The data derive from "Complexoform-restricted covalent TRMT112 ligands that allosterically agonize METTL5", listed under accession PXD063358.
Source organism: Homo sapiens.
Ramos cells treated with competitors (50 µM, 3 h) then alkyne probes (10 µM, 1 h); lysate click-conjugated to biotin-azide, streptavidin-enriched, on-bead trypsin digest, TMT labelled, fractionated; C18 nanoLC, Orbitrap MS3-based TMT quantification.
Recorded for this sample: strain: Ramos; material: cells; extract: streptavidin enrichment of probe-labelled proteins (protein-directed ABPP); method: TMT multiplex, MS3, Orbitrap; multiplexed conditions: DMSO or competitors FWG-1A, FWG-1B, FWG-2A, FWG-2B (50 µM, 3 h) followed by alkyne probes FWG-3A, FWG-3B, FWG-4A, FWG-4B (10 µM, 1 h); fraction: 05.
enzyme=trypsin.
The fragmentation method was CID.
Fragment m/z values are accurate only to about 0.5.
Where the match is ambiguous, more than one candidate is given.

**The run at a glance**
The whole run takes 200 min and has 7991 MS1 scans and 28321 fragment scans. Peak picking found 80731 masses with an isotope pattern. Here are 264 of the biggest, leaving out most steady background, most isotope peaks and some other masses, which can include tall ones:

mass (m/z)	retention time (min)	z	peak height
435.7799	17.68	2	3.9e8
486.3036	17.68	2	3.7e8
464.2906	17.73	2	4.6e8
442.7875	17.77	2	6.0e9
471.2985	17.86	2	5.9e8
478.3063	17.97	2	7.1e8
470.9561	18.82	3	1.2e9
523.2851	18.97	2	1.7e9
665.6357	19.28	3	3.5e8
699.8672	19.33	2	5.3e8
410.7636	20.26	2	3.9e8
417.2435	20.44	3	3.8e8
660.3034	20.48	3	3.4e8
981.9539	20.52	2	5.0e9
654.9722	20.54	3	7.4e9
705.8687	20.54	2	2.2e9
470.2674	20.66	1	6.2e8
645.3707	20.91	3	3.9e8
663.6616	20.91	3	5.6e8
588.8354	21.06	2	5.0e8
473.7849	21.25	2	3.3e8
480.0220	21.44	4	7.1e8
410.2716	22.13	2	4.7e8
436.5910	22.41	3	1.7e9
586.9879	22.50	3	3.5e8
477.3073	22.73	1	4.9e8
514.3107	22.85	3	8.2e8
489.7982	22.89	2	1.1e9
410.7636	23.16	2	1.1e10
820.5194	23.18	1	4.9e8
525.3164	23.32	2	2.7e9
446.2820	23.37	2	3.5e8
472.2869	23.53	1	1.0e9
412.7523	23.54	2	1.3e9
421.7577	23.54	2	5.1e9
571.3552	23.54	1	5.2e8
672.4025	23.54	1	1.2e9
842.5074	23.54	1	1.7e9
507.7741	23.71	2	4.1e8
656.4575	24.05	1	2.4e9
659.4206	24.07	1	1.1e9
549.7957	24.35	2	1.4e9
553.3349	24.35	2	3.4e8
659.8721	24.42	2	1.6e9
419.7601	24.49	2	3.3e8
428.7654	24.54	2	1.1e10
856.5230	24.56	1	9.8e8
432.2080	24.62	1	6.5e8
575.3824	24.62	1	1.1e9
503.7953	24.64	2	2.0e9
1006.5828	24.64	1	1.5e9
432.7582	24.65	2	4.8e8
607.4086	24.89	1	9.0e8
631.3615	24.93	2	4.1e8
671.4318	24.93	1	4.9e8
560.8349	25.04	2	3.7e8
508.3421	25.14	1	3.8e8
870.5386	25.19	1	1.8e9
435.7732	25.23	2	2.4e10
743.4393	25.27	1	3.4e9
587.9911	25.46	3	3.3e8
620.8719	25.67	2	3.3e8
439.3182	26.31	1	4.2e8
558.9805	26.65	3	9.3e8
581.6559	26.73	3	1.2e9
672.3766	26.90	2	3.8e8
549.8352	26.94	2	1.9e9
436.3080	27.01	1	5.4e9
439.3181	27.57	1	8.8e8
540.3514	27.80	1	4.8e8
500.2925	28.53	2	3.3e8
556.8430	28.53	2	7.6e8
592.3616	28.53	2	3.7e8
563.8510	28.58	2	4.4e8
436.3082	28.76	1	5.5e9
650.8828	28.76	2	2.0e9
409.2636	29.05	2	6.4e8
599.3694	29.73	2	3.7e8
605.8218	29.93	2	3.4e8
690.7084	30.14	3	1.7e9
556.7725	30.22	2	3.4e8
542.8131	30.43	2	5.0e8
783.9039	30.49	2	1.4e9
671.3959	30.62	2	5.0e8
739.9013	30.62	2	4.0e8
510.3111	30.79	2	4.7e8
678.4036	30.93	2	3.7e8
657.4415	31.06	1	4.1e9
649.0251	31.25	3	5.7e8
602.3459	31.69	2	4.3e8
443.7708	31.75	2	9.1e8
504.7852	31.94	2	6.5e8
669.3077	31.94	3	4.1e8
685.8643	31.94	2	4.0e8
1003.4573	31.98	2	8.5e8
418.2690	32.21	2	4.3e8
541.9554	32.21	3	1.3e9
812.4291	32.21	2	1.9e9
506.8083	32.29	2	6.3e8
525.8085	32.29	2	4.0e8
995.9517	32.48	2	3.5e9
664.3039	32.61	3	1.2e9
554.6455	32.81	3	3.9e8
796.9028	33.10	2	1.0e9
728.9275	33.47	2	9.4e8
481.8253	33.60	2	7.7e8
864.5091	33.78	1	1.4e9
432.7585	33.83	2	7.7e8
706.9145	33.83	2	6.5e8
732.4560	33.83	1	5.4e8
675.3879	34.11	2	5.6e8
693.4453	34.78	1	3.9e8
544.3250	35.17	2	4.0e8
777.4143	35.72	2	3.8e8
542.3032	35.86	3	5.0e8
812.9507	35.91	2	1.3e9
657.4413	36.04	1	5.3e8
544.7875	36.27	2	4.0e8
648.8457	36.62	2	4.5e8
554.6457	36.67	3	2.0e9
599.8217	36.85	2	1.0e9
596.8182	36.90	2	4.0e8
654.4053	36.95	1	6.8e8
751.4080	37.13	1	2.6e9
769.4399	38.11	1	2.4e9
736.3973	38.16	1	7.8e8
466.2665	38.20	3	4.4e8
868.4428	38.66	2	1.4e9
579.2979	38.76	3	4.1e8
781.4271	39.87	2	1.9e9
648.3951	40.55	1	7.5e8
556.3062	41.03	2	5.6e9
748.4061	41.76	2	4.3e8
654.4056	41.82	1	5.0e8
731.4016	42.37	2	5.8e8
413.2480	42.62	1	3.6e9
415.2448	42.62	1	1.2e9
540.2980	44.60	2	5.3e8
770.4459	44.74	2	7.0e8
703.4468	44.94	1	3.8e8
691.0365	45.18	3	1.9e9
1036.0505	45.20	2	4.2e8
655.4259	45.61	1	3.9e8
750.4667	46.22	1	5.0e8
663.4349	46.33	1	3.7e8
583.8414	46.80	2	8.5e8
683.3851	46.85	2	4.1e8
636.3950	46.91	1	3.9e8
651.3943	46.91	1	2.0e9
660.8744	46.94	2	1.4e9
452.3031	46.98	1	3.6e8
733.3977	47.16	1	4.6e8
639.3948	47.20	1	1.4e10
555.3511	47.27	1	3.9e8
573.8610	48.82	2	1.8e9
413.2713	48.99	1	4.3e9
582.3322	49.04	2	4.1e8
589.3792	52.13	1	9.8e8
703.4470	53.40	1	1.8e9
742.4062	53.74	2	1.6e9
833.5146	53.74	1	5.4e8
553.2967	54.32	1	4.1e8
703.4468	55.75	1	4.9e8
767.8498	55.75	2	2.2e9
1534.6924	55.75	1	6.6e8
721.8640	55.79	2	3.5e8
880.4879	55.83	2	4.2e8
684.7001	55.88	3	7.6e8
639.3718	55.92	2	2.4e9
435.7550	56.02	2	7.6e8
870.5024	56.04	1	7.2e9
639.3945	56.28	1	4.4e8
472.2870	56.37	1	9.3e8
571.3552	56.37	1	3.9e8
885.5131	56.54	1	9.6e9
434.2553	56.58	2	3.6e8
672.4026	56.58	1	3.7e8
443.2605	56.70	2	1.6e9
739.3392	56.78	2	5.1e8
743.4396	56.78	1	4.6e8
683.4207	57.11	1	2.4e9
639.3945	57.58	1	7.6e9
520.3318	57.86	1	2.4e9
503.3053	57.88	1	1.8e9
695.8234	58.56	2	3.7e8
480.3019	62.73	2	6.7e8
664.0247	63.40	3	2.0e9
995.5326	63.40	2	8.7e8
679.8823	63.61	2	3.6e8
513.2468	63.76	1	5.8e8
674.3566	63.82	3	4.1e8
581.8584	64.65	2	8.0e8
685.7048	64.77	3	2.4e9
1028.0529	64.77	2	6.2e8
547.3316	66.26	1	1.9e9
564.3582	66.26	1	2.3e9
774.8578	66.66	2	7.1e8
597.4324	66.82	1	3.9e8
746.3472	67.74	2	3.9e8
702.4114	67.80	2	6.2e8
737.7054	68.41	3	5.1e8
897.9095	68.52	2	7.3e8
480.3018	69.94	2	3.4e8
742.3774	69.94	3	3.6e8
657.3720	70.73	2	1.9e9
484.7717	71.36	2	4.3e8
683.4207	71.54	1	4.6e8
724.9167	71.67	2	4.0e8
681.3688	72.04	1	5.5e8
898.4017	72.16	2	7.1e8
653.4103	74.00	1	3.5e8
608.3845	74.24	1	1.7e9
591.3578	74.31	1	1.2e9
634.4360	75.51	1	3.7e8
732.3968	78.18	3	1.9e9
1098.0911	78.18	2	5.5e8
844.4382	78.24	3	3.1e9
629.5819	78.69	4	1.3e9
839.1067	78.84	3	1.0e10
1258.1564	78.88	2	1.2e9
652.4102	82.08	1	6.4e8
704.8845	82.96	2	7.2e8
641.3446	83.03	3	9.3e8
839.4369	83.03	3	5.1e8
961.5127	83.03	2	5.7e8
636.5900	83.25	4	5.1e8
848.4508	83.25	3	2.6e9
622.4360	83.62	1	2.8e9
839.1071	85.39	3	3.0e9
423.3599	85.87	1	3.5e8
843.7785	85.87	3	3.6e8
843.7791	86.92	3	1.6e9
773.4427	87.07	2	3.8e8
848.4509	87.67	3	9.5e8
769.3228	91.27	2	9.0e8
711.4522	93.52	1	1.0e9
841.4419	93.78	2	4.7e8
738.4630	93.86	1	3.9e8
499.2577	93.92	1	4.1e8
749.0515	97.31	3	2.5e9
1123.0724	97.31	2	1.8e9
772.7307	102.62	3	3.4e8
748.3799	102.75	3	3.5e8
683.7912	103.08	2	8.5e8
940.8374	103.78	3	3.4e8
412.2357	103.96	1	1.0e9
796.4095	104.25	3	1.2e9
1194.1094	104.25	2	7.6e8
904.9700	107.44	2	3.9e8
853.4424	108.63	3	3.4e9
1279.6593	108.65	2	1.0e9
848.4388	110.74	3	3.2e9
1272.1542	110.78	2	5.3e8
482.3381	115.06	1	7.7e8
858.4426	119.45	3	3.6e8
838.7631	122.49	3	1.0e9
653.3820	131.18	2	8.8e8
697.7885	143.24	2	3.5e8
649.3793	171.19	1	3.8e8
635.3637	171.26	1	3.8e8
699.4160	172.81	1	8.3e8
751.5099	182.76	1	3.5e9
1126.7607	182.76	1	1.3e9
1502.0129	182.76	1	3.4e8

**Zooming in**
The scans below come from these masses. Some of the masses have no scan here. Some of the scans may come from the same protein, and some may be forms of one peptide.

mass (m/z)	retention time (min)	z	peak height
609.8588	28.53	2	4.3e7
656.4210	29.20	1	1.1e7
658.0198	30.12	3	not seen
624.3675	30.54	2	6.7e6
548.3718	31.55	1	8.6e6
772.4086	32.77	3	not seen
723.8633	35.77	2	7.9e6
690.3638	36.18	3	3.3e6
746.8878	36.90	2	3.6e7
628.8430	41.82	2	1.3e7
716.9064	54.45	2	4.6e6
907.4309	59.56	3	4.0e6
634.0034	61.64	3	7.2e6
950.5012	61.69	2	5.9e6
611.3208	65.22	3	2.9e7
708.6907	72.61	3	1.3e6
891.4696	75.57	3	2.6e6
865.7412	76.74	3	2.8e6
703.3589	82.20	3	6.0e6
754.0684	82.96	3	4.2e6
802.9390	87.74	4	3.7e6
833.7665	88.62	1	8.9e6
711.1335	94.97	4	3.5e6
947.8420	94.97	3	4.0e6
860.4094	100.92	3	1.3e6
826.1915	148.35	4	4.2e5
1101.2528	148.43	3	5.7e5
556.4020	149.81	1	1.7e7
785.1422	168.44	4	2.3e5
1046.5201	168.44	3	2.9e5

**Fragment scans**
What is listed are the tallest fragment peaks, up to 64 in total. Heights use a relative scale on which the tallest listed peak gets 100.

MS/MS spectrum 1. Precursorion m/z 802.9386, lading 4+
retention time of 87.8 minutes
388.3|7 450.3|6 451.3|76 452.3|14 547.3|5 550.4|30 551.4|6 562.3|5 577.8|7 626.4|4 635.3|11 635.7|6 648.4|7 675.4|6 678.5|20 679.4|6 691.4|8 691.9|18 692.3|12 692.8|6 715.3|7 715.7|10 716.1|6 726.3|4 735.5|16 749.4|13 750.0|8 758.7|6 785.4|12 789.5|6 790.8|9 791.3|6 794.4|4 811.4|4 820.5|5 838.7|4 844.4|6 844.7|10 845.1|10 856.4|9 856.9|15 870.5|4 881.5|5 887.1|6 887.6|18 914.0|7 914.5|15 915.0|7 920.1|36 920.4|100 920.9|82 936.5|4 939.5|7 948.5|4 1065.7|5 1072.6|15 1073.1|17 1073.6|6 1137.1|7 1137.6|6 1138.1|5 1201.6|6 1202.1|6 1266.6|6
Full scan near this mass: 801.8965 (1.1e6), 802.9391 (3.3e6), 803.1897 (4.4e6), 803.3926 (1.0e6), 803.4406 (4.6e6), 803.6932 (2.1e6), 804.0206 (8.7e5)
Best match: [TMTpro]-ELTYQNTDLSEIK[TMTpro]EEEQVK[TMTpro] (confidence 0.99)
Protein: Leucine-rich repeat flightless-interacting protein 1 (LRRFIP1, Q32MZ4)
What each peak is:
451.3,y1
452.3,y1+i
547.3,b2
550.4,y2
551.4,y2+i
635.3,b8(2+)
648.4,b3
678.5,y3
679.4,y3+i
691.9,b9(2+)
735.5,b10(2+)
749.4,y7(2+)
789.5,y4-H2O
790.8,b11-H2O(2+)
811.4,b4
856.9,b12(2+)
870.5,y9(2+)
914.5,y10(2+)
920.1,y18-H2O(3+)
936.5,y5
939.5,b5
1065.7,y6
1073.1,b13(2+)
1201.6,b15(2+)

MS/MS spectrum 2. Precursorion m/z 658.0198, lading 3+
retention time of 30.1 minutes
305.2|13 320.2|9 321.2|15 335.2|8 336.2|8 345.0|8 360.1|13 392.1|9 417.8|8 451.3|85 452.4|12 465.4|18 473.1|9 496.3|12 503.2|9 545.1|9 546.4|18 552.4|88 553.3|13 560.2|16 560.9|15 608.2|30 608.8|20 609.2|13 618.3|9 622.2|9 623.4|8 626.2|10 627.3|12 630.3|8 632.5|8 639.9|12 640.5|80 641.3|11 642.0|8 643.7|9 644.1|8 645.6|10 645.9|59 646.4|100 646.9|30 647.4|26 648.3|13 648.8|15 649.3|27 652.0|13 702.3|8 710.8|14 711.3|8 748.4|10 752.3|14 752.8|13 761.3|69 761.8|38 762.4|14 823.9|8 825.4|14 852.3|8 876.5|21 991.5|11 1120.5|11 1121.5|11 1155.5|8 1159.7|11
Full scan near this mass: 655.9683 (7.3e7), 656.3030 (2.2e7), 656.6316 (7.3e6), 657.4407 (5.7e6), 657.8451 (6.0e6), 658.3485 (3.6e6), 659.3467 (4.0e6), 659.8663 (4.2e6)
Best match: [TMTpro]-GALTTQDEN[Deamidated]GQTK[TMTpro] (confidence 0.95)
Protein: A-kinase anchor protein 8-like (AKAP8L, Q9ULX6)
What each peak is:
451.3,y1
452.4,y1+i
496.3,b7(2+)
546.4,b3
552.4,y2
553.3,y2+i
560.9,b8(2+)
618.3,b9(2+)
710.8,b11(2+)
748.4,b5
761.3,b12(2+)
852.3,y5
876.5,b6
991.5,b7
1120.5,b8

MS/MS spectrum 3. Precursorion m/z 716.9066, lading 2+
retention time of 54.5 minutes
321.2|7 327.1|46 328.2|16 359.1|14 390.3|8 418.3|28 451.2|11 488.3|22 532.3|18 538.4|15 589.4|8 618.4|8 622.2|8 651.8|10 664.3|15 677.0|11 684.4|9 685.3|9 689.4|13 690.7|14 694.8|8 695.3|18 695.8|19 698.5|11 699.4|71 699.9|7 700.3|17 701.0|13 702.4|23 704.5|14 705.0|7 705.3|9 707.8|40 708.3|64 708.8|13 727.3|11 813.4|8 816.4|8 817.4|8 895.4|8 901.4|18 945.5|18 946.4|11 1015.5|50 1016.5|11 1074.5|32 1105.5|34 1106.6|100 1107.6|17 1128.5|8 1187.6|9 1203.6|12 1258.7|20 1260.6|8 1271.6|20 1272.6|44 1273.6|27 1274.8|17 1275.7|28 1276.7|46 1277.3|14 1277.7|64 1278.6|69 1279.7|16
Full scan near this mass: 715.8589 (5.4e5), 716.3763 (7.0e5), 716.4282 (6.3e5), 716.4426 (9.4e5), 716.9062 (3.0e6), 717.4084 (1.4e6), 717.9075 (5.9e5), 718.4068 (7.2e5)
Best match: [TMTpro]-LNGLNEEIAR (confidence 0.99)
Protein: Kinetochore protein NDC80 homolog (NDC80, O14777)
What each peak is:
359.1,y3
390.3,a1
418.3,b1
451.2,y8(2+)
488.3,y4
532.3,b2
589.4,b3
684.4,b4-H2O
685.3,b4-NH3
702.4,b4
708.3,precursor-H2O(2+)
816.4,b5
901.4,y8
945.5,b6
946.4,b6+i
1015.5,y9
1016.5,y9+i
1074.5,b7
1187.6,b8
1258.7,b9

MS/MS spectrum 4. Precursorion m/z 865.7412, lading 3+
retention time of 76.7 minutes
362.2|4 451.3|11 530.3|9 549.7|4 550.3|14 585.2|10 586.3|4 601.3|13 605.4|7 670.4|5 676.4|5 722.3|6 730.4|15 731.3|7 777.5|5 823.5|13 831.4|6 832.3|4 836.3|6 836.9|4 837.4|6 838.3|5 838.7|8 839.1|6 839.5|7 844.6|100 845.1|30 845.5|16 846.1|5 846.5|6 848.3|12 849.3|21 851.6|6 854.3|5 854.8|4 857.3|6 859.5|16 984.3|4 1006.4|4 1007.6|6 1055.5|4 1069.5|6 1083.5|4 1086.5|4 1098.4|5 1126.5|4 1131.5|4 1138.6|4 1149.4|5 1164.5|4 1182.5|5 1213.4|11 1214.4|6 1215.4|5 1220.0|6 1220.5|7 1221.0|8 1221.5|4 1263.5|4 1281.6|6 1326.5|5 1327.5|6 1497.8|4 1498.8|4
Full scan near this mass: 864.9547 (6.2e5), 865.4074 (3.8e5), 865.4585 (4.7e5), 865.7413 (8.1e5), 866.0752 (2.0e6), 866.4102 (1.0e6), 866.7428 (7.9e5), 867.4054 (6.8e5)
Best match: [TMTpro]-GPAAEEPLSLLDDM[Oxidation]NHC[Carbamidomethyl]YSR (confidence 0.99)
Protein: DNA-binding protein inhibitor ID-3 (ID3, Q02535)
What each peak is:
362.2,b1
530.3,b3
549.7,y8(2+)
585.2,y4
586.3,y4+i
601.3,b4
722.3,y5
730.4,b5
731.3,b5+i
836.3,y6
859.5,b6
1098.4,y8
1138.6,b9-H2O
1213.4,y9
1214.4,y9+i
1326.5,y10
1497.8,b12
1498.8,b12+i

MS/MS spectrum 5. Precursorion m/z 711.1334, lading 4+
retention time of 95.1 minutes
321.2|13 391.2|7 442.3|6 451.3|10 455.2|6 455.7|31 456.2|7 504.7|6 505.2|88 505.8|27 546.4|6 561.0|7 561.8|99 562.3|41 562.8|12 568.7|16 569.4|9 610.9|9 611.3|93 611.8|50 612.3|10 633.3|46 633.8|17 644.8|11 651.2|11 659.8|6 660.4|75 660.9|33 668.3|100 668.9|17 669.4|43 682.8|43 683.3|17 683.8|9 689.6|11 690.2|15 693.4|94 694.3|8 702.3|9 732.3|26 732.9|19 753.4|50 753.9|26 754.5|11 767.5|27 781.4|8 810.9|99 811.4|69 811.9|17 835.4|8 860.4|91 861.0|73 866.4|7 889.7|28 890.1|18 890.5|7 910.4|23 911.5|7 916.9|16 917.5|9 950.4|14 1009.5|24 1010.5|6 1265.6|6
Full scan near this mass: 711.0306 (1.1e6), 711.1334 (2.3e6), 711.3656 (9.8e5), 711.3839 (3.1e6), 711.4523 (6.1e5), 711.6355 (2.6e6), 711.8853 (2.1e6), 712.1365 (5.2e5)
Best match: [TMTpro]-SM[Oxidation]EIEVLVDADPVVDSSQK[TMTpro]R (confidence 0.99)
Protein: Cytosolic acyl coenzyme A thioester hydrolase (ACOT7, O00154)
What each peak is:
391.2,b4(2+)
455.2,y5(2+)
611.8,y14(3+) or y8(2+)
644.8,y15(3+)
660.4,y9(2+)
668.3,b3
753.4,y11(2+)
781.4,b4
811.4,y12(2+)
860.4,y13(2+) or b13(2+)
910.4,b5
911.5,b5+i
916.9,y14(2+)
1009.5,b6

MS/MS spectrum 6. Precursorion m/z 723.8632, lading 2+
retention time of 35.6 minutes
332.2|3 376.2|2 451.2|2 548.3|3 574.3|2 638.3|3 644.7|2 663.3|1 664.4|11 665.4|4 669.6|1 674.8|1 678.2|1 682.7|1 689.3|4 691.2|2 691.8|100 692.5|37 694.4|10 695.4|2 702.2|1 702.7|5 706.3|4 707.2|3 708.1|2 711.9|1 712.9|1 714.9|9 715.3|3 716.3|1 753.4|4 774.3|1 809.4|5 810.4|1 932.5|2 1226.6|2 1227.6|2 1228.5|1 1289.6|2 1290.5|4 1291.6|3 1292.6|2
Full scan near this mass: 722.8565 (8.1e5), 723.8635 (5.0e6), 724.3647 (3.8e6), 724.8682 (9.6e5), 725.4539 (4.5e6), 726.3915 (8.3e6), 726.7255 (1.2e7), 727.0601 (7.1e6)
Best match: [TMTpro]-AM[Oxidation]DDYSVIGR (confidence 0.90)
Protein: Selenocysteine-specific elongation factor (EEFSEC, P57772)
What each peak is:
638.3,b3
694.4,y6
695.4,y6+i
714.9,precursor-H2O(2+)
753.4,b4
809.4,y7
810.4,y7+i

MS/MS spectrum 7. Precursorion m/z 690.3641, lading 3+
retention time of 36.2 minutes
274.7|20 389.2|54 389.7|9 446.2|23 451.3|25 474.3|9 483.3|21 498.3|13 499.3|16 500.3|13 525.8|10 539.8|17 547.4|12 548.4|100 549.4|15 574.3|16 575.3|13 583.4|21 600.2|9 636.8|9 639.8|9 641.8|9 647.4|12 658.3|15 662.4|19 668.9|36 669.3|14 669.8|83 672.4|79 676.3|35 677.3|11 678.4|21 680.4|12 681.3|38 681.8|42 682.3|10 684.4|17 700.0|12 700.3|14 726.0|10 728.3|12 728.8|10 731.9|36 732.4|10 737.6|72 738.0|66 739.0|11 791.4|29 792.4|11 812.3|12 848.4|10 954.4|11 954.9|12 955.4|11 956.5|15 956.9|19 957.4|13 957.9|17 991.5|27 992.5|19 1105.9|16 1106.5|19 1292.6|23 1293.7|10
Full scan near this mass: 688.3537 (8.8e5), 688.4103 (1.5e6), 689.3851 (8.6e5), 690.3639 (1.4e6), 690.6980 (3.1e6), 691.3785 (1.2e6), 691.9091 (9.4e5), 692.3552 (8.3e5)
Best match: [TMTpro]-RGSGDTSISIDTEASIR (confidence 0.99)
Protein: Leucine-rich repeat flightless-interacting protein 1 (LRRFIP1, Q32MZ4)
What each peak is:
389.2,b5(2+)
446.2,y4
483.3,b7(2+)
539.8,b8(2+)
574.3,b9-H2O(2+)
575.3,y5
583.4,b9(2+)
639.8,b10(2+)
662.4,b4
676.3,y6
677.3,y6+i
684.4,precursor-H2O(3+)
791.4,y7
792.4,y7+i
812.3,b13(2+)
848.4,b14(2+)
991.5,y9
992.5,y9+i
1292.6,y12
1293.7,y12+i

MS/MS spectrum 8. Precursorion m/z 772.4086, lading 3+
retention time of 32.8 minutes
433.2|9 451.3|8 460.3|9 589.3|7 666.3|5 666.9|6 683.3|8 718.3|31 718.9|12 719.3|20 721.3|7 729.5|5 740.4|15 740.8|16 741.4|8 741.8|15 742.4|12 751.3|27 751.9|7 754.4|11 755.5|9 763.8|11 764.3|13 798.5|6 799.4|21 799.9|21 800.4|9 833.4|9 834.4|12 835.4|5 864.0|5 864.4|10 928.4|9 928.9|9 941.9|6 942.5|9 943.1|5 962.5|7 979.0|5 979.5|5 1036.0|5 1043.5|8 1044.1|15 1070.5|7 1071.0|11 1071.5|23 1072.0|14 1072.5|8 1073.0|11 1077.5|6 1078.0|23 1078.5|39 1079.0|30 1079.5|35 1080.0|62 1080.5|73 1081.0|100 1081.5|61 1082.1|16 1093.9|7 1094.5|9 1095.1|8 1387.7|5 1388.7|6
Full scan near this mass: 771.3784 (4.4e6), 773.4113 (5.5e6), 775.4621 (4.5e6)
Best match: [TMTpro]-QC[Carbamidomethyl]QISK[TMTpro]EDEETLAR (confidence 0.90)
Protein: CWF19-like protein 1 (CWF19L1, Q69YN2)
What each peak is:
433.2,b1
460.3,y4
589.3,y5
718.3,y6
721.3,b3
742.4,b7(2+)
799.4,b8(2+)
833.4,y7
834.4,b4
835.4,b4+i
864.4,b9(2+)
928.9,b10(2+)
941.9,y13(2+)
962.5,y8
979.0,b11(2+)
1071.5,b13(2+)

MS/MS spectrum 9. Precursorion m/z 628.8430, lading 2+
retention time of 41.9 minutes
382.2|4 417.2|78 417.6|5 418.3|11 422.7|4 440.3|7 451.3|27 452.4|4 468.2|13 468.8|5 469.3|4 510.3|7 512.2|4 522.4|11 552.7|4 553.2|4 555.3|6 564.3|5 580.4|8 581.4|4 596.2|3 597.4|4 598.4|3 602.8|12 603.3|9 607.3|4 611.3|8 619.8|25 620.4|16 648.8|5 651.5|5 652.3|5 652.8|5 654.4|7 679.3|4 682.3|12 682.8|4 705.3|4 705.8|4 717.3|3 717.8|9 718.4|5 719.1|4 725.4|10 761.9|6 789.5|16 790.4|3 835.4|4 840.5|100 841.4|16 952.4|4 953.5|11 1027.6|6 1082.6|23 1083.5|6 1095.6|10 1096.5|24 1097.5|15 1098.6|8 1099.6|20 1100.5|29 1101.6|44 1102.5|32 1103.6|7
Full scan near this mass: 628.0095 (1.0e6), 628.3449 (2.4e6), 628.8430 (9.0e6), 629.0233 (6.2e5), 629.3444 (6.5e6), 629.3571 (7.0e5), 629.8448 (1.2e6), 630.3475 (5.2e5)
Best match: [TMTpro]-YSVADIER (confidence 0.99)
Protein: Kinetochore protein NDC80 homolog (NDC80, O14777)
What each peak is:
417.2,y3
440.3,a1
468.2,b1
555.3,b2
603.3,y5
619.8,precursor-H2O(2+)
654.4,b3
725.4,b4
789.5,y7
790.4,y7+i
840.5,b5
841.4,b5+i
953.5,b6
1082.6,b7
1083.5,b7+i

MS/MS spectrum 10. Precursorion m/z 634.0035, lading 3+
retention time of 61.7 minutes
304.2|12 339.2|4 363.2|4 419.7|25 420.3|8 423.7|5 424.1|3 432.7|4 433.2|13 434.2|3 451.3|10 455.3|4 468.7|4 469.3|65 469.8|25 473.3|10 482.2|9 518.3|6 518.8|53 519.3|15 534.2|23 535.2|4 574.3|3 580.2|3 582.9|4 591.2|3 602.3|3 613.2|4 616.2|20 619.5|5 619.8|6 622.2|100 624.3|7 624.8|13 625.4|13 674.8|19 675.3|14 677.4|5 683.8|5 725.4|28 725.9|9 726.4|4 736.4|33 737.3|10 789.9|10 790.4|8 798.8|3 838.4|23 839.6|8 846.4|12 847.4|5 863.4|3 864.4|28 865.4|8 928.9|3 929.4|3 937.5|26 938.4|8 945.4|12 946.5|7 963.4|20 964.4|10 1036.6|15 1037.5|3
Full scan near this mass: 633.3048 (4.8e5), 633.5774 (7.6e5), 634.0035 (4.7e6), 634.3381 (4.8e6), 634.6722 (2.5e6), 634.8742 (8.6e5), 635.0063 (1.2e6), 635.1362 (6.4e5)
Best match: [TMTpro]-EYQLVVQTTTEER (confidence 0.99)
Protein: Kinetochore protein NDC80 homolog (NDC80, O14777)
What each peak is:
304.2,y2
432.7,y7(2+)
433.2,y3
469.3,b5(2+)
473.3,y8-H2O(2+)
482.2,y8(2+)
518.8,b6(2+)
534.2,y4
535.2,y4+i
582.9,b7(2+)
674.8,b9-H2O(2+)
725.4,b3
736.4,y6
737.3,y6+i
789.9,b11-H2O(2+)
838.4,b4
839.6,b4+i
846.4,y7-H2O
863.4,b12(2+)
864.4,y7
865.4,y7+i
937.5,b5
938.4,b5+i
945.4,y8-H2O
963.4,y8
964.4,y8+i
1036.6,b6
1037.5,b6+i

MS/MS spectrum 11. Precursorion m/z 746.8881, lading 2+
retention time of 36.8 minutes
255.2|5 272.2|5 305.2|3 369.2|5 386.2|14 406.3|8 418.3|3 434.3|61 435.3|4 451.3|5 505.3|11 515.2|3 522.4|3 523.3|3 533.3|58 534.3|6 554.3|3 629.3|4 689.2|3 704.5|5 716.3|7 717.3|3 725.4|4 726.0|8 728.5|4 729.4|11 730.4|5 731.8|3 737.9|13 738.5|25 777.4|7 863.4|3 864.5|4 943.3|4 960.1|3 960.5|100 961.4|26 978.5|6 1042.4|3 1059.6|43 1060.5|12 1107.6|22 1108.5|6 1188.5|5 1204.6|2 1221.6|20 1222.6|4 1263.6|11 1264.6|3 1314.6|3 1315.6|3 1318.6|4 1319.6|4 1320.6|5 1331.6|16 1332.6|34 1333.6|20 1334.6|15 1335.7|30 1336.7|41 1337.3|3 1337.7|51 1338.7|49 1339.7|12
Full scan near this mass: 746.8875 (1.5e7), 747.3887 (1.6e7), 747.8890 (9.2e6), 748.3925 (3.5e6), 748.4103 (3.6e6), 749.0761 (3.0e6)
Best match: [TMTpro]-EVPFSNENPR (confidence 0.99)
Protein: Phosphatidylinositol 3,4,5-trisphosphate 5-phosphatase 1 (INPP5D, Q92835)
What each peak is:
255.2,y2-NH3
272.2,y2
369.2,y3-NH3
386.2,y3
406.3,a1
434.3,b1
435.3,b1+i
505.3,a2
533.3,b2
534.3,b2+i
629.3,y5
716.3,y6
717.3,y6+i
737.9,precursor-H2O(2+)
777.4,b4
863.4,y7
864.5,b5
943.3,y8-NH3
960.5,y8
961.4,y8+i
978.5,b6
1042.4,y9-NH3
1059.6,y9
1060.5,y9+i
1107.6,b7
1108.5,b7+i
1204.6,b8-NH3
1221.6,b8
1222.6,b8+i
1318.6,b9
1319.6,b9+i

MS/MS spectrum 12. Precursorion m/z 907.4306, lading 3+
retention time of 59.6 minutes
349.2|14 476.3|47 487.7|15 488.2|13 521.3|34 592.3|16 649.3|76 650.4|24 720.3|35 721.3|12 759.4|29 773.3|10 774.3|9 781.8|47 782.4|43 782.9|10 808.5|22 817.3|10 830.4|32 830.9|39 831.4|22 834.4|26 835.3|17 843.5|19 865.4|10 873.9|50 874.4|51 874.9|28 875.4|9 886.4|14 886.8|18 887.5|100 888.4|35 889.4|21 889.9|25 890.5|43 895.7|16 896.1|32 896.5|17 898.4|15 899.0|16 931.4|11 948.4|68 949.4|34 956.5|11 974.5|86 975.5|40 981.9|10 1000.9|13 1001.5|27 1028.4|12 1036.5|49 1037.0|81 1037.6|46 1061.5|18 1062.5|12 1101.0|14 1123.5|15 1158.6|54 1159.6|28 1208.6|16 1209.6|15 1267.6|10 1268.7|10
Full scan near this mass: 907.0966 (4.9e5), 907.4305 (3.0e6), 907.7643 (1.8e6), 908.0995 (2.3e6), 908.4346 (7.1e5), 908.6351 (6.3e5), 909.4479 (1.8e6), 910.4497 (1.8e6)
Best match: [TMTpro]-GNPGEQSPSPEQFINNAGAGDSSR (confidence 0.99)
Protein: Centrosomal protein of 41 kDa (CEP41, Q9BYV8)
What each peak is:
349.2,y3
476.3,b2
521.3,y5
592.3,y6
649.3,y7
650.4,y7+i
720.3,y8
721.3,y8+i
759.4,b5
781.8,y15(2+)
830.9,b13(2+)
834.4,y9
835.3,y9+i
874.4,y17(2+)
886.8,b14(2+)
887.5,b6
888.4,b6+i
931.4,y10-NH3
948.4,y10
949.4,y10+i
956.5,b7-H2O
974.5,b7
975.5,b7+i
981.9,y19(2+)
1001.5,b16(2+)
1036.5,b17(2+)
1061.5,y11
1062.5,y11+i
1101.0,b19(2+)
1158.6,b9
1159.6,b9+i
1208.6,y12
1209.6,y12+i

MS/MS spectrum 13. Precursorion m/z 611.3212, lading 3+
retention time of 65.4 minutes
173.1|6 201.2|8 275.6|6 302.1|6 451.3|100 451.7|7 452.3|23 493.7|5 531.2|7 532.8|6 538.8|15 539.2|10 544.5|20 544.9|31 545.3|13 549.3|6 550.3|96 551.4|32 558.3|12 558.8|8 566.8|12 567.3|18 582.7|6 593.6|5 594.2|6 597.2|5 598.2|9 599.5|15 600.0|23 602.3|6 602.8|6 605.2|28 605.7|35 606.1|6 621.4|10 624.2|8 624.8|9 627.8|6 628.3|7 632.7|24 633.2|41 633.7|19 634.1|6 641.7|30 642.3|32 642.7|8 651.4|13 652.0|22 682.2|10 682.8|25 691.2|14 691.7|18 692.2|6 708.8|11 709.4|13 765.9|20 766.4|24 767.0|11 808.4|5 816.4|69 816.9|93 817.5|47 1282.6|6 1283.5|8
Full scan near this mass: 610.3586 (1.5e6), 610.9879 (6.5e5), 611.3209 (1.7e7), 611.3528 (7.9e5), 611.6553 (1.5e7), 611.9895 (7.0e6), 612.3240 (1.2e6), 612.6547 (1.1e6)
Best match: SLTNDWEDHLAVK[TMTpro] (confidence 0.99)
Protein: Heat shock protein HSP 90-beta (HSP90AB1, P08238) (or a close relative)
What each peak is:
173.1,a2
201.2,b2
275.6,y2(2+)
302.1,b3
451.3,y1
493.7,y6(2+)
531.2,b5
544.9,y11(3+)
549.3,y7-H2O(2+)
550.3,y2
551.4,y2+i
558.3,y7(2+)
597.2,b10-H2O(2+)
605.7,precursor-H2O(3+)
621.4,y3
632.7,b11-H2O(2+)
642.3,b11(2+)
651.4,y8(2+)
682.8,b12-NH3(2+) or b12-H2O(2+)
691.7,b12(2+)
709.4,y9(2+)
766.4,y10(2+)
816.9,y11(2+)
1282.6,b11

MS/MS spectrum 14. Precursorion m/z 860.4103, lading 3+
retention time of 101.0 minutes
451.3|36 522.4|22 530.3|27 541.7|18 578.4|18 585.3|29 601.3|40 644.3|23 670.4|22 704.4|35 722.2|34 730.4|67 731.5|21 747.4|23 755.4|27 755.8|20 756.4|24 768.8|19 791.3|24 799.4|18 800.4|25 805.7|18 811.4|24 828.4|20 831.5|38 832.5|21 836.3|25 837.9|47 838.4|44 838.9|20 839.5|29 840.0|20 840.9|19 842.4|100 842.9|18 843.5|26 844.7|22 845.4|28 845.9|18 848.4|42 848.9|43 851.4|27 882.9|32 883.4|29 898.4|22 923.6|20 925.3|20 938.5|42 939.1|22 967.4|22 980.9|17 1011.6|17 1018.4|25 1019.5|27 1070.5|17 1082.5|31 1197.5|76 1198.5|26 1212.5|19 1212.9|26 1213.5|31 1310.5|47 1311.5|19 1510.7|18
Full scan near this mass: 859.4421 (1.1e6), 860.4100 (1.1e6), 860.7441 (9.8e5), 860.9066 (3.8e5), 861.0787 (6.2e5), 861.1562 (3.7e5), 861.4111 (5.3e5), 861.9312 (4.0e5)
Compared with scan 4, the neutral mass is about 15.99 Da lighter. The peaks in common include that scan's b3, b4, b5, y4, y5 and y6. Shifted by that mass, divided by the ion's charge: scan 4's y8 to 1082.5, y8(2+) to 541.7, y9 to 1197.5, y10 to 1310.5.
Best match: [TMTpro]-GPAAEEPLSLLDDMNHC[Carbamidomethyl]YSR (confidence 0.99)
Protein: DNA-binding protein inhibitor ID-3 (ID3, Q02535)
What each peak is:
530.3,b3
541.7,y8(2+)
585.3,y4
601.3,b4
722.2,y5
730.4,b5
731.5,b5+i
755.8,y12(2+)
831.5,a6
836.3,y6
925.3,y15(2+)
938.5,b7-H2O
967.4,y7
1082.5,y8
1197.5,y9
1198.5,y9+i
1310.5,y10
1311.5,y10+i
1510.7,y12

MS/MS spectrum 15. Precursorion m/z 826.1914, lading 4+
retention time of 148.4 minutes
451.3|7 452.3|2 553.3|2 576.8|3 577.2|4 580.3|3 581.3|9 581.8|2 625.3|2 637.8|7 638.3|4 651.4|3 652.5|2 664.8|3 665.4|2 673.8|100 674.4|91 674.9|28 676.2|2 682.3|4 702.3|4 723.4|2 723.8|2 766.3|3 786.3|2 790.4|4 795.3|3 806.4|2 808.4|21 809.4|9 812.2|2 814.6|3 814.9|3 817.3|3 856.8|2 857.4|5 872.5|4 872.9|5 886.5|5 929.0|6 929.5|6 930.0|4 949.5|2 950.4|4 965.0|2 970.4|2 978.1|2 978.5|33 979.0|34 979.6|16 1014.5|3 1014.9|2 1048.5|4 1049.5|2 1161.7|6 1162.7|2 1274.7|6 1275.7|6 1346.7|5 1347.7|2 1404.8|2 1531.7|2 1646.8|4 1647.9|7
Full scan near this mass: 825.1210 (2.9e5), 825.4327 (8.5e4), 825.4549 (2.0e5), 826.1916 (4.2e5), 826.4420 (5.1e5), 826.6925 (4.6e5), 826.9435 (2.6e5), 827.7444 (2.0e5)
Best match: [TMTpro]-TLDGELDLLEQDPLVPPPPSQAPLSAER (confidence 0.90)
Protein: Striatin-interacting protein 2 (STRIP2, Q9ULQ0)
What each peak is:
576.8,y11(2+)
581.3,b8(2+)
673.8,y13(2+)
929.0,b14(2+)
979.0,b15(2+)
1014.5,y19(2+)
1048.5,b7
1049.5,b7+i
1161.7,b8
1162.7,b8+i
1274.7,b9
1275.7,b9+i
1346.7,y13
1347.7,y13+i
1531.7,b11
1646.8,b12

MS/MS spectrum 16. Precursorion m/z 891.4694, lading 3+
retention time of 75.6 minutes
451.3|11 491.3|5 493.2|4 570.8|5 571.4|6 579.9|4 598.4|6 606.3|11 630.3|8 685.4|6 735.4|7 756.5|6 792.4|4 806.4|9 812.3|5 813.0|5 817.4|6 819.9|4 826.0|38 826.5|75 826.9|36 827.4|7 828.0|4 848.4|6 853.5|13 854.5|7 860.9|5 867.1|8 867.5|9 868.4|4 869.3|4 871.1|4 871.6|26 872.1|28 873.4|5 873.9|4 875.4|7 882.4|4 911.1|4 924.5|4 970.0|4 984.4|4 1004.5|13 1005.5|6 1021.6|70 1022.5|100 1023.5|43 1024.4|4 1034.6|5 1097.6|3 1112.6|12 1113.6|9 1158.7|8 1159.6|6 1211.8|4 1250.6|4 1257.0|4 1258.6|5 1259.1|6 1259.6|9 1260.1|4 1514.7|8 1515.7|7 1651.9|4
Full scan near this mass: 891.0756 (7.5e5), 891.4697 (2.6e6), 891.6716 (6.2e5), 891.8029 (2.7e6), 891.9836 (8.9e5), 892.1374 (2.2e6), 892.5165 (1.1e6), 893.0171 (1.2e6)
Best match: [TMTpro]-GEDEASEPPAGGLHPAPLQLGLGR (confidence 0.90)
Protein: Fibrosin-1-like protein (FBRSL1, Q9HCM7)
What each peak is:
491.3,b2
579.9,y11(2+)
606.3,b3
735.4,b4
756.5,y7
806.4,b5
826.0,y17(2+)
853.5,y8
854.5,y8+i
924.5,y9
1004.5,b7-H2O
1005.5,b7-H2O+i
1021.6,y10
1022.5,b7
1023.5,b7+i
1158.7,y11
1159.6,y11+i
1259.6,a10
1514.7,b13
1515.7,b13+i
1651.9,b14

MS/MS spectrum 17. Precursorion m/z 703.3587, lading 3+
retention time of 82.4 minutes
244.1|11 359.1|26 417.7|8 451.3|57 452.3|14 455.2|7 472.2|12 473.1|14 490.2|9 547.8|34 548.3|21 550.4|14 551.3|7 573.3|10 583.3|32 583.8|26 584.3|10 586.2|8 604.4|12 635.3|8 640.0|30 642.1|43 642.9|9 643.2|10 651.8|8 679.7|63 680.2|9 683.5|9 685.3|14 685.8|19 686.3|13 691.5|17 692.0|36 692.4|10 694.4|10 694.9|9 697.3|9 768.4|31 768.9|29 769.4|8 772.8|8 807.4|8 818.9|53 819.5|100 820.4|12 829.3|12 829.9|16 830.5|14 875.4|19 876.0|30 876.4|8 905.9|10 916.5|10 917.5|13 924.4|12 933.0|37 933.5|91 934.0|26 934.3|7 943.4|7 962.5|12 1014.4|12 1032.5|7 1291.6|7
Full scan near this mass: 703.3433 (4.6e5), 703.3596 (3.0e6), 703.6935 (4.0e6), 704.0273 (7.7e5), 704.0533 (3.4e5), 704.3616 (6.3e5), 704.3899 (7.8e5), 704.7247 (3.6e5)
Best match: DQDLTQEIAMEHFVK[TMTpro] (confidence 0.99)
Protein: A-kinase anchor protein 8-like (AKAP8L, Q9ULX6)
What each peak is:
244.1,b2
359.1,b3
417.7,y4(2+)
451.3,y1
452.3,y1+i
455.2,b4-NH3
472.2,b4
547.8,y6(2+)
550.4,y2
551.3,y2+i
573.3,b5 or b10(2+)
583.3,y7(2+)
640.0,y8(2+)
768.4,y10(2+)
818.9,y11(2+)
829.3,b14(2+)
830.5,b7
876.0,y12(2+)
933.5,y13(2+)
943.4,b8
1014.4,b9

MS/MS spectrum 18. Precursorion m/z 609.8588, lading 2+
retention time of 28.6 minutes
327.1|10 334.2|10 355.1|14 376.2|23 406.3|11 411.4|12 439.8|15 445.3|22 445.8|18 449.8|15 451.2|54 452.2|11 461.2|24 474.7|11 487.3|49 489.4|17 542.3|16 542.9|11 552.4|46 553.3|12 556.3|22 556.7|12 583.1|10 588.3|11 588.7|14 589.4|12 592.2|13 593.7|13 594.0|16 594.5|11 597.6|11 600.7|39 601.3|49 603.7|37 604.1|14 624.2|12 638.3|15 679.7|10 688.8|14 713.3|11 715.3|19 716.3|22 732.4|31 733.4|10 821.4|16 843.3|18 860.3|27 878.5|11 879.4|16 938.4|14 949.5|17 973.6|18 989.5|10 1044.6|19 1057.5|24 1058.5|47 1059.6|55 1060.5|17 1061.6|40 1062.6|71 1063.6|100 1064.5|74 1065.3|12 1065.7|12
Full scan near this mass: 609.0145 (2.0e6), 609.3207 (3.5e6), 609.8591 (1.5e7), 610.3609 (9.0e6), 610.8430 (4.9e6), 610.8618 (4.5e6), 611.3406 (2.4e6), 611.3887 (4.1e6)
Best match: [TMTpro]-ALNEQIAR (confidence 0.99)
Protein: Kinetochore protein NDC80 homolog (NDC80, O14777)
What each peak is:
376.2,b1
461.2,a2
487.3,y4
489.4,b2
600.7,precursor-H2O(2+)
715.3,b4-NH3
732.4,b4
733.4,b4+i
860.3,b5
973.6,b6
1044.6,b7

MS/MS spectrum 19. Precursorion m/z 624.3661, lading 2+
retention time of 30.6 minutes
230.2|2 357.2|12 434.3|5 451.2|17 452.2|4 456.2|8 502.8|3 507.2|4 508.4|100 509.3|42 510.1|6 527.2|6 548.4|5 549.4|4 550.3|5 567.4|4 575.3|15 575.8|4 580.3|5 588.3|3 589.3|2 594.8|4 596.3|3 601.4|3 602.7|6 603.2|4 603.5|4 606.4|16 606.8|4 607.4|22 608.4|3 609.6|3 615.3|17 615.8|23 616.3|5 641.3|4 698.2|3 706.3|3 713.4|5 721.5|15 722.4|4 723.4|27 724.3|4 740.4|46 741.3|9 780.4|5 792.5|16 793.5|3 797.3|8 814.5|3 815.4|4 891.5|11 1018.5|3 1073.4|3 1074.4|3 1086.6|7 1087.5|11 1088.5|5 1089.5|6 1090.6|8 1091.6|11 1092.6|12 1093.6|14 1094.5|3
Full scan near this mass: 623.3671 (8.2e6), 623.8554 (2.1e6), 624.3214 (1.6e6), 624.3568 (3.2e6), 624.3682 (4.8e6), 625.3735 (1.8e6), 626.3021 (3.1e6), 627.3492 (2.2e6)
Best match: NEIVANVGK[TMTpro] (confidence 0.99)
Protein: Leucine-rich repeat flightless-interacting protein 1 (LRRFIP1, Q32MZ4)
What each peak is:
357.2,b3
434.3,y1-NH3
451.2,y1
452.2,y1+i
456.2,b4
508.4,y2
509.3,y2+i
527.2,b5
567.4,y8(2+)
607.4,y3
608.4,y3+i
615.3,precursor-H2O(2+)
641.3,b6
721.5,y4
723.4,b7-NH3
724.3,b7-NH3+i
740.4,b7
741.3,b7+i
780.4,b8-NH3
792.5,y5
793.5,y5+i
797.3,b8
891.5,y6

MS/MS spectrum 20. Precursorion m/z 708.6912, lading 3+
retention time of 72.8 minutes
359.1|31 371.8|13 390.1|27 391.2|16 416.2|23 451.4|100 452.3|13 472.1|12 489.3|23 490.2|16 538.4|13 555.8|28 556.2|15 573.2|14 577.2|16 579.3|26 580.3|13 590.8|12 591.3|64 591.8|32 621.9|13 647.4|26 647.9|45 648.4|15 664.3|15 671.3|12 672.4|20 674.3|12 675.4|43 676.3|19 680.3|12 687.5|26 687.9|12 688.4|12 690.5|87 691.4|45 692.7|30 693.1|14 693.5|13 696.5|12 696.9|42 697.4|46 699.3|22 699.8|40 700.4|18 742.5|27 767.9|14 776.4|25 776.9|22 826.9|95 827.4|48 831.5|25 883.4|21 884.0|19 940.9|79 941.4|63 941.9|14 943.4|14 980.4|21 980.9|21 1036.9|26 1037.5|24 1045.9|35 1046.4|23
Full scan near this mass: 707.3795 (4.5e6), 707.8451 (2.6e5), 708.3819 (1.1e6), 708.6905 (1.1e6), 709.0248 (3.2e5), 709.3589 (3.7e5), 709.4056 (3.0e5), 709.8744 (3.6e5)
Relative to scan 17, the neutral mass is about 16.00 Da heavier. Recurring here: scan 17's b3, b8 and y1. Shifted by that mass, divided by the ion's charge: scan 17's y7(2+) to 591.3, y8(2+) to 647.9, y10(2+) to 776.4, y11(2+) to 826.9.
Best match: DQDLTQEIAM[Oxidation]EHFVK[TMTpro] (confidence 0.95)
Protein: A-kinase anchor protein 8-like (AKAP8L, Q9ULX6)
What each peak is:
359.1,b3
451.4,y1
452.3,y1+i
472.1,b4 or b8(2+)
556.2,b5-NH3 or y6(2+)
573.2,b5
591.3,y7(2+)
647.9,y8(2+)
697.4,y3
776.4,y10(2+)
826.9,y11(2+)
883.4,y12(2+)
940.9,y13(2+)
943.4,b8

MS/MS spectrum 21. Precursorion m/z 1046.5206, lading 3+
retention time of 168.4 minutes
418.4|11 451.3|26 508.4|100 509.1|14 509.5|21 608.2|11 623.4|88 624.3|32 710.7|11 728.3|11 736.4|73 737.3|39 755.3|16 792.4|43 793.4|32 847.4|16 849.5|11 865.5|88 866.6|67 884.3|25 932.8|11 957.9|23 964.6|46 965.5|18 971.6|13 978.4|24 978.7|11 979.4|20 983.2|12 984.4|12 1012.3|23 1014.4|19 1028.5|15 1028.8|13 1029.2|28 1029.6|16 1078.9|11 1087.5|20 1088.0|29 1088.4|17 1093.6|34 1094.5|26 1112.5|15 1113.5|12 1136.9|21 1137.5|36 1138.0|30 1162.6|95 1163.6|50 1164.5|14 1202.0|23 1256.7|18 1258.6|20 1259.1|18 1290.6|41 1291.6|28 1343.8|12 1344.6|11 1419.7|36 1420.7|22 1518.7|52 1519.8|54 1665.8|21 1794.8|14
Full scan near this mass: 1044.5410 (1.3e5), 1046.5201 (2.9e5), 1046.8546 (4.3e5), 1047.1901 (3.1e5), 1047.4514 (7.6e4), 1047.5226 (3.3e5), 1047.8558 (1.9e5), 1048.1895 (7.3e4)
Best match: [TMTpro]-LC[Carbamidomethyl]DVGEAIQEVM[Oxidation]ESYEVEIDGK[TMTpro] (confidence 0.99)
Protein: Methionine aminopeptidase 2 (METAP2, P50579)
What each peak is:
418.4,b1
451.3,y1
508.4,y2
623.4,y3
624.3,y3+i
736.4,y4
737.3,y4+i
792.4,b4
847.4,y5-H2O
849.5,b5
865.5,y5
964.6,y6
965.5,y6+i
978.4,b6
1087.5,b16(2+)
1093.6,y7
1094.5,y7+i
1137.5,b17(2+)
1162.6,b8
1163.6,b8+i
1202.0,b18(2+)
1256.7,y8
1290.6,b9
1291.6,b9+i
1343.8,y9
1344.6,y9+i
1419.7,b10
1420.7,b10+i
1518.7,b11
1519.8,b11+i
1665.8,b12
1794.8,b13

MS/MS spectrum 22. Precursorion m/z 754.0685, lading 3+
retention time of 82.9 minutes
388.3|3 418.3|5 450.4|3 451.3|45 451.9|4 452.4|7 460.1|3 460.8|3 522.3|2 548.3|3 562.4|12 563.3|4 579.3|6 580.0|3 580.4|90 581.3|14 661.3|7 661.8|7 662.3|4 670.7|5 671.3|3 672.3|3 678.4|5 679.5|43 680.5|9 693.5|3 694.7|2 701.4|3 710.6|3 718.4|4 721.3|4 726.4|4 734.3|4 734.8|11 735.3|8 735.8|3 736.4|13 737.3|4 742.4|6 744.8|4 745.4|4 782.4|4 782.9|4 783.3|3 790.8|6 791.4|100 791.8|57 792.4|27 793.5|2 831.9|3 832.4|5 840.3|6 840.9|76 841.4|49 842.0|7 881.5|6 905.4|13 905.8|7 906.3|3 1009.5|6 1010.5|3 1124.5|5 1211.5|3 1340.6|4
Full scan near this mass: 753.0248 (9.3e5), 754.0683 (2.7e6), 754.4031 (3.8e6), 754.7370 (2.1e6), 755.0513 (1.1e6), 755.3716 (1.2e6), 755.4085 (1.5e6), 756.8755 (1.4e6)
Best match: [TMTpro]-LSDNFQDSEQLVEK[TMTpro] (confidence 0.99)
Protein: Fanconi anemia group B protein (FANCB, Q8NB91)
What each peak is:
418.3,b1
451.3,y1
460.8,y5(2+)
562.4,y2-H2O
580.4,y2
581.3,y2+i
679.5,y3
680.5,y3+i
734.8,b10(2+)
791.4,b11(2+)
840.9,b12(2+)
881.5,b5
905.4,b13(2+)
1009.5,b6
1010.5,b6+i
1124.5,b7
1211.5,b8
1340.6,b9

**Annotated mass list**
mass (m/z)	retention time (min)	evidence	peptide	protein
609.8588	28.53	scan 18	[TMTpro]-ALNEQIAR	NDC80
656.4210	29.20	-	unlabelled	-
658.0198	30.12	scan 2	[TMTpro]-GALTTQDEN[Deamidated]GQTK[TMTpro]	AKAP8L
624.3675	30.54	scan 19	NEIVANVGK[TMTpro]	LRRFIP1
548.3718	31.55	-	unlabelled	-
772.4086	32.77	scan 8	[TMTpro]-QC[Carbamidomethyl]QISK[TMTpro]EDEETLAR	CWF19L1
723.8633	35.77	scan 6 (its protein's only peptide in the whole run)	[TMTpro]-AM[Oxidation]DDYSVIGR	EEFSEC (rests on one peptide)
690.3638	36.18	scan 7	[TMTpro]-RGSGDTSISIDTEASIR	LRRFIP1
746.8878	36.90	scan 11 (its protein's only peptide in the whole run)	[TMTpro]-EVPFSNENPR	INPP5D (rests on one peptide)
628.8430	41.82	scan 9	[TMTpro]-YSVADIER	NDC80
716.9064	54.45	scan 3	[TMTpro]-LNGLNEEIAR	NDC80
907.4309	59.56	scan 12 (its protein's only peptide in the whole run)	[TMTpro]-GNPGEQSPSPEQFINNAGAGDSSR	CEP41 (rests on one peptide)
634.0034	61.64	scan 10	[TMTpro]-EYQLVVQTTTEER	NDC80
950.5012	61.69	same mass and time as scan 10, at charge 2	[TMTpro]-EYQLVVQTTTEER	NDC80
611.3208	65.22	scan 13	SLTNDWEDHLAVK[TMTpro]	HSP90AB1 (or a close relative)
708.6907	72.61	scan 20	DQDLTQEIAM[Oxidation]EHFVK[TMTpro]	AKAP8L
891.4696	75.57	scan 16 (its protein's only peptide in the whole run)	[TMTpro]-GEDEASEPPAGGLHPAPLQLGLGR	FBRSL1 (rests on one peptide)
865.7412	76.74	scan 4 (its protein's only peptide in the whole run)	[TMTpro]-GPAAEEPLSLLDDM[Oxidation]NHC[Carbamidomethyl]YSR	ID3 (rests on one peptide)
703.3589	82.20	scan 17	DQDLTQEIAMEHFVK[TMTpro]	AKAP8L
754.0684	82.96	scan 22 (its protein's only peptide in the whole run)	[TMTpro]-LSDNFQDSEQLVEK[TMTpro]	FANCB (rests on one peptide)
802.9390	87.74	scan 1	[TMTpro]-ELTYQNTDLSEIK[TMTpro]EEEQVK[TMTpro]	LRRFIP1
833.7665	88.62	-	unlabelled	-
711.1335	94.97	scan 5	[TMTpro]-SM[Oxidation]EIEVLVDADPVVDSSQK[TMTpro]R	ACOT7
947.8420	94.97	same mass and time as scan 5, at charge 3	[TMTpro]-SM[Oxidation]EIEVLVDADPVVDSSQK[TMTpro]R	ACOT7
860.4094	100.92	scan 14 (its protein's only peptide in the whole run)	[TMTpro]-GPAAEEPLSLLDDMNHC[Carbamidomethyl]YSR	ID3 (rests on one peptide)
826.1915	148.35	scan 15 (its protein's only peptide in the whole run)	[TMTpro]-TLDGELDLLEQDPLVPPPPSQAPLSAER	STRIP2 (rests on one peptide)
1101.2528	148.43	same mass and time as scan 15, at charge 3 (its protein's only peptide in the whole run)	[TMTpro]-TLDGELDLLEQDPLVPPPPSQAPLSAER	STRIP2 (rests on one peptide)
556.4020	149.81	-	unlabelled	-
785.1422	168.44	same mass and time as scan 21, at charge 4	[TMTpro]-LC[Carbamidomethyl]DVGEAIQEVM[Oxidation]ESYEVEIDGK[TMTpro]	METAP2
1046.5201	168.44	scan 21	[TMTpro]-LC[Carbamidomethyl]DVGEAIQEVM[Oxidation]ESYEVEIDGK[TMTpro]	METAP2

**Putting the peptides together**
- Scans 1, 7 and 19: 3 peptides of Leucine-rich repeat flightless-interacting protein 1 (LRRFIP1, Q32MZ4). These scans cover residues 118-134, 306-314 and 594-612 of its 808 residues.
- Scans 2, 17 and 20: 2 peptides of A-kinase anchor protein 8-like (AKAP8L, Q9ULX6). These scans cover residues 350-362 and 463-477 of its 646 residues.
- Scans 3, 9, 10 and 18: 4 peptides of Kinetochore protein NDC80 homolog (NDC80, O14777). These scans cover residues 274-281, 328-337, 361-368 and 563-575 of its 642 residues.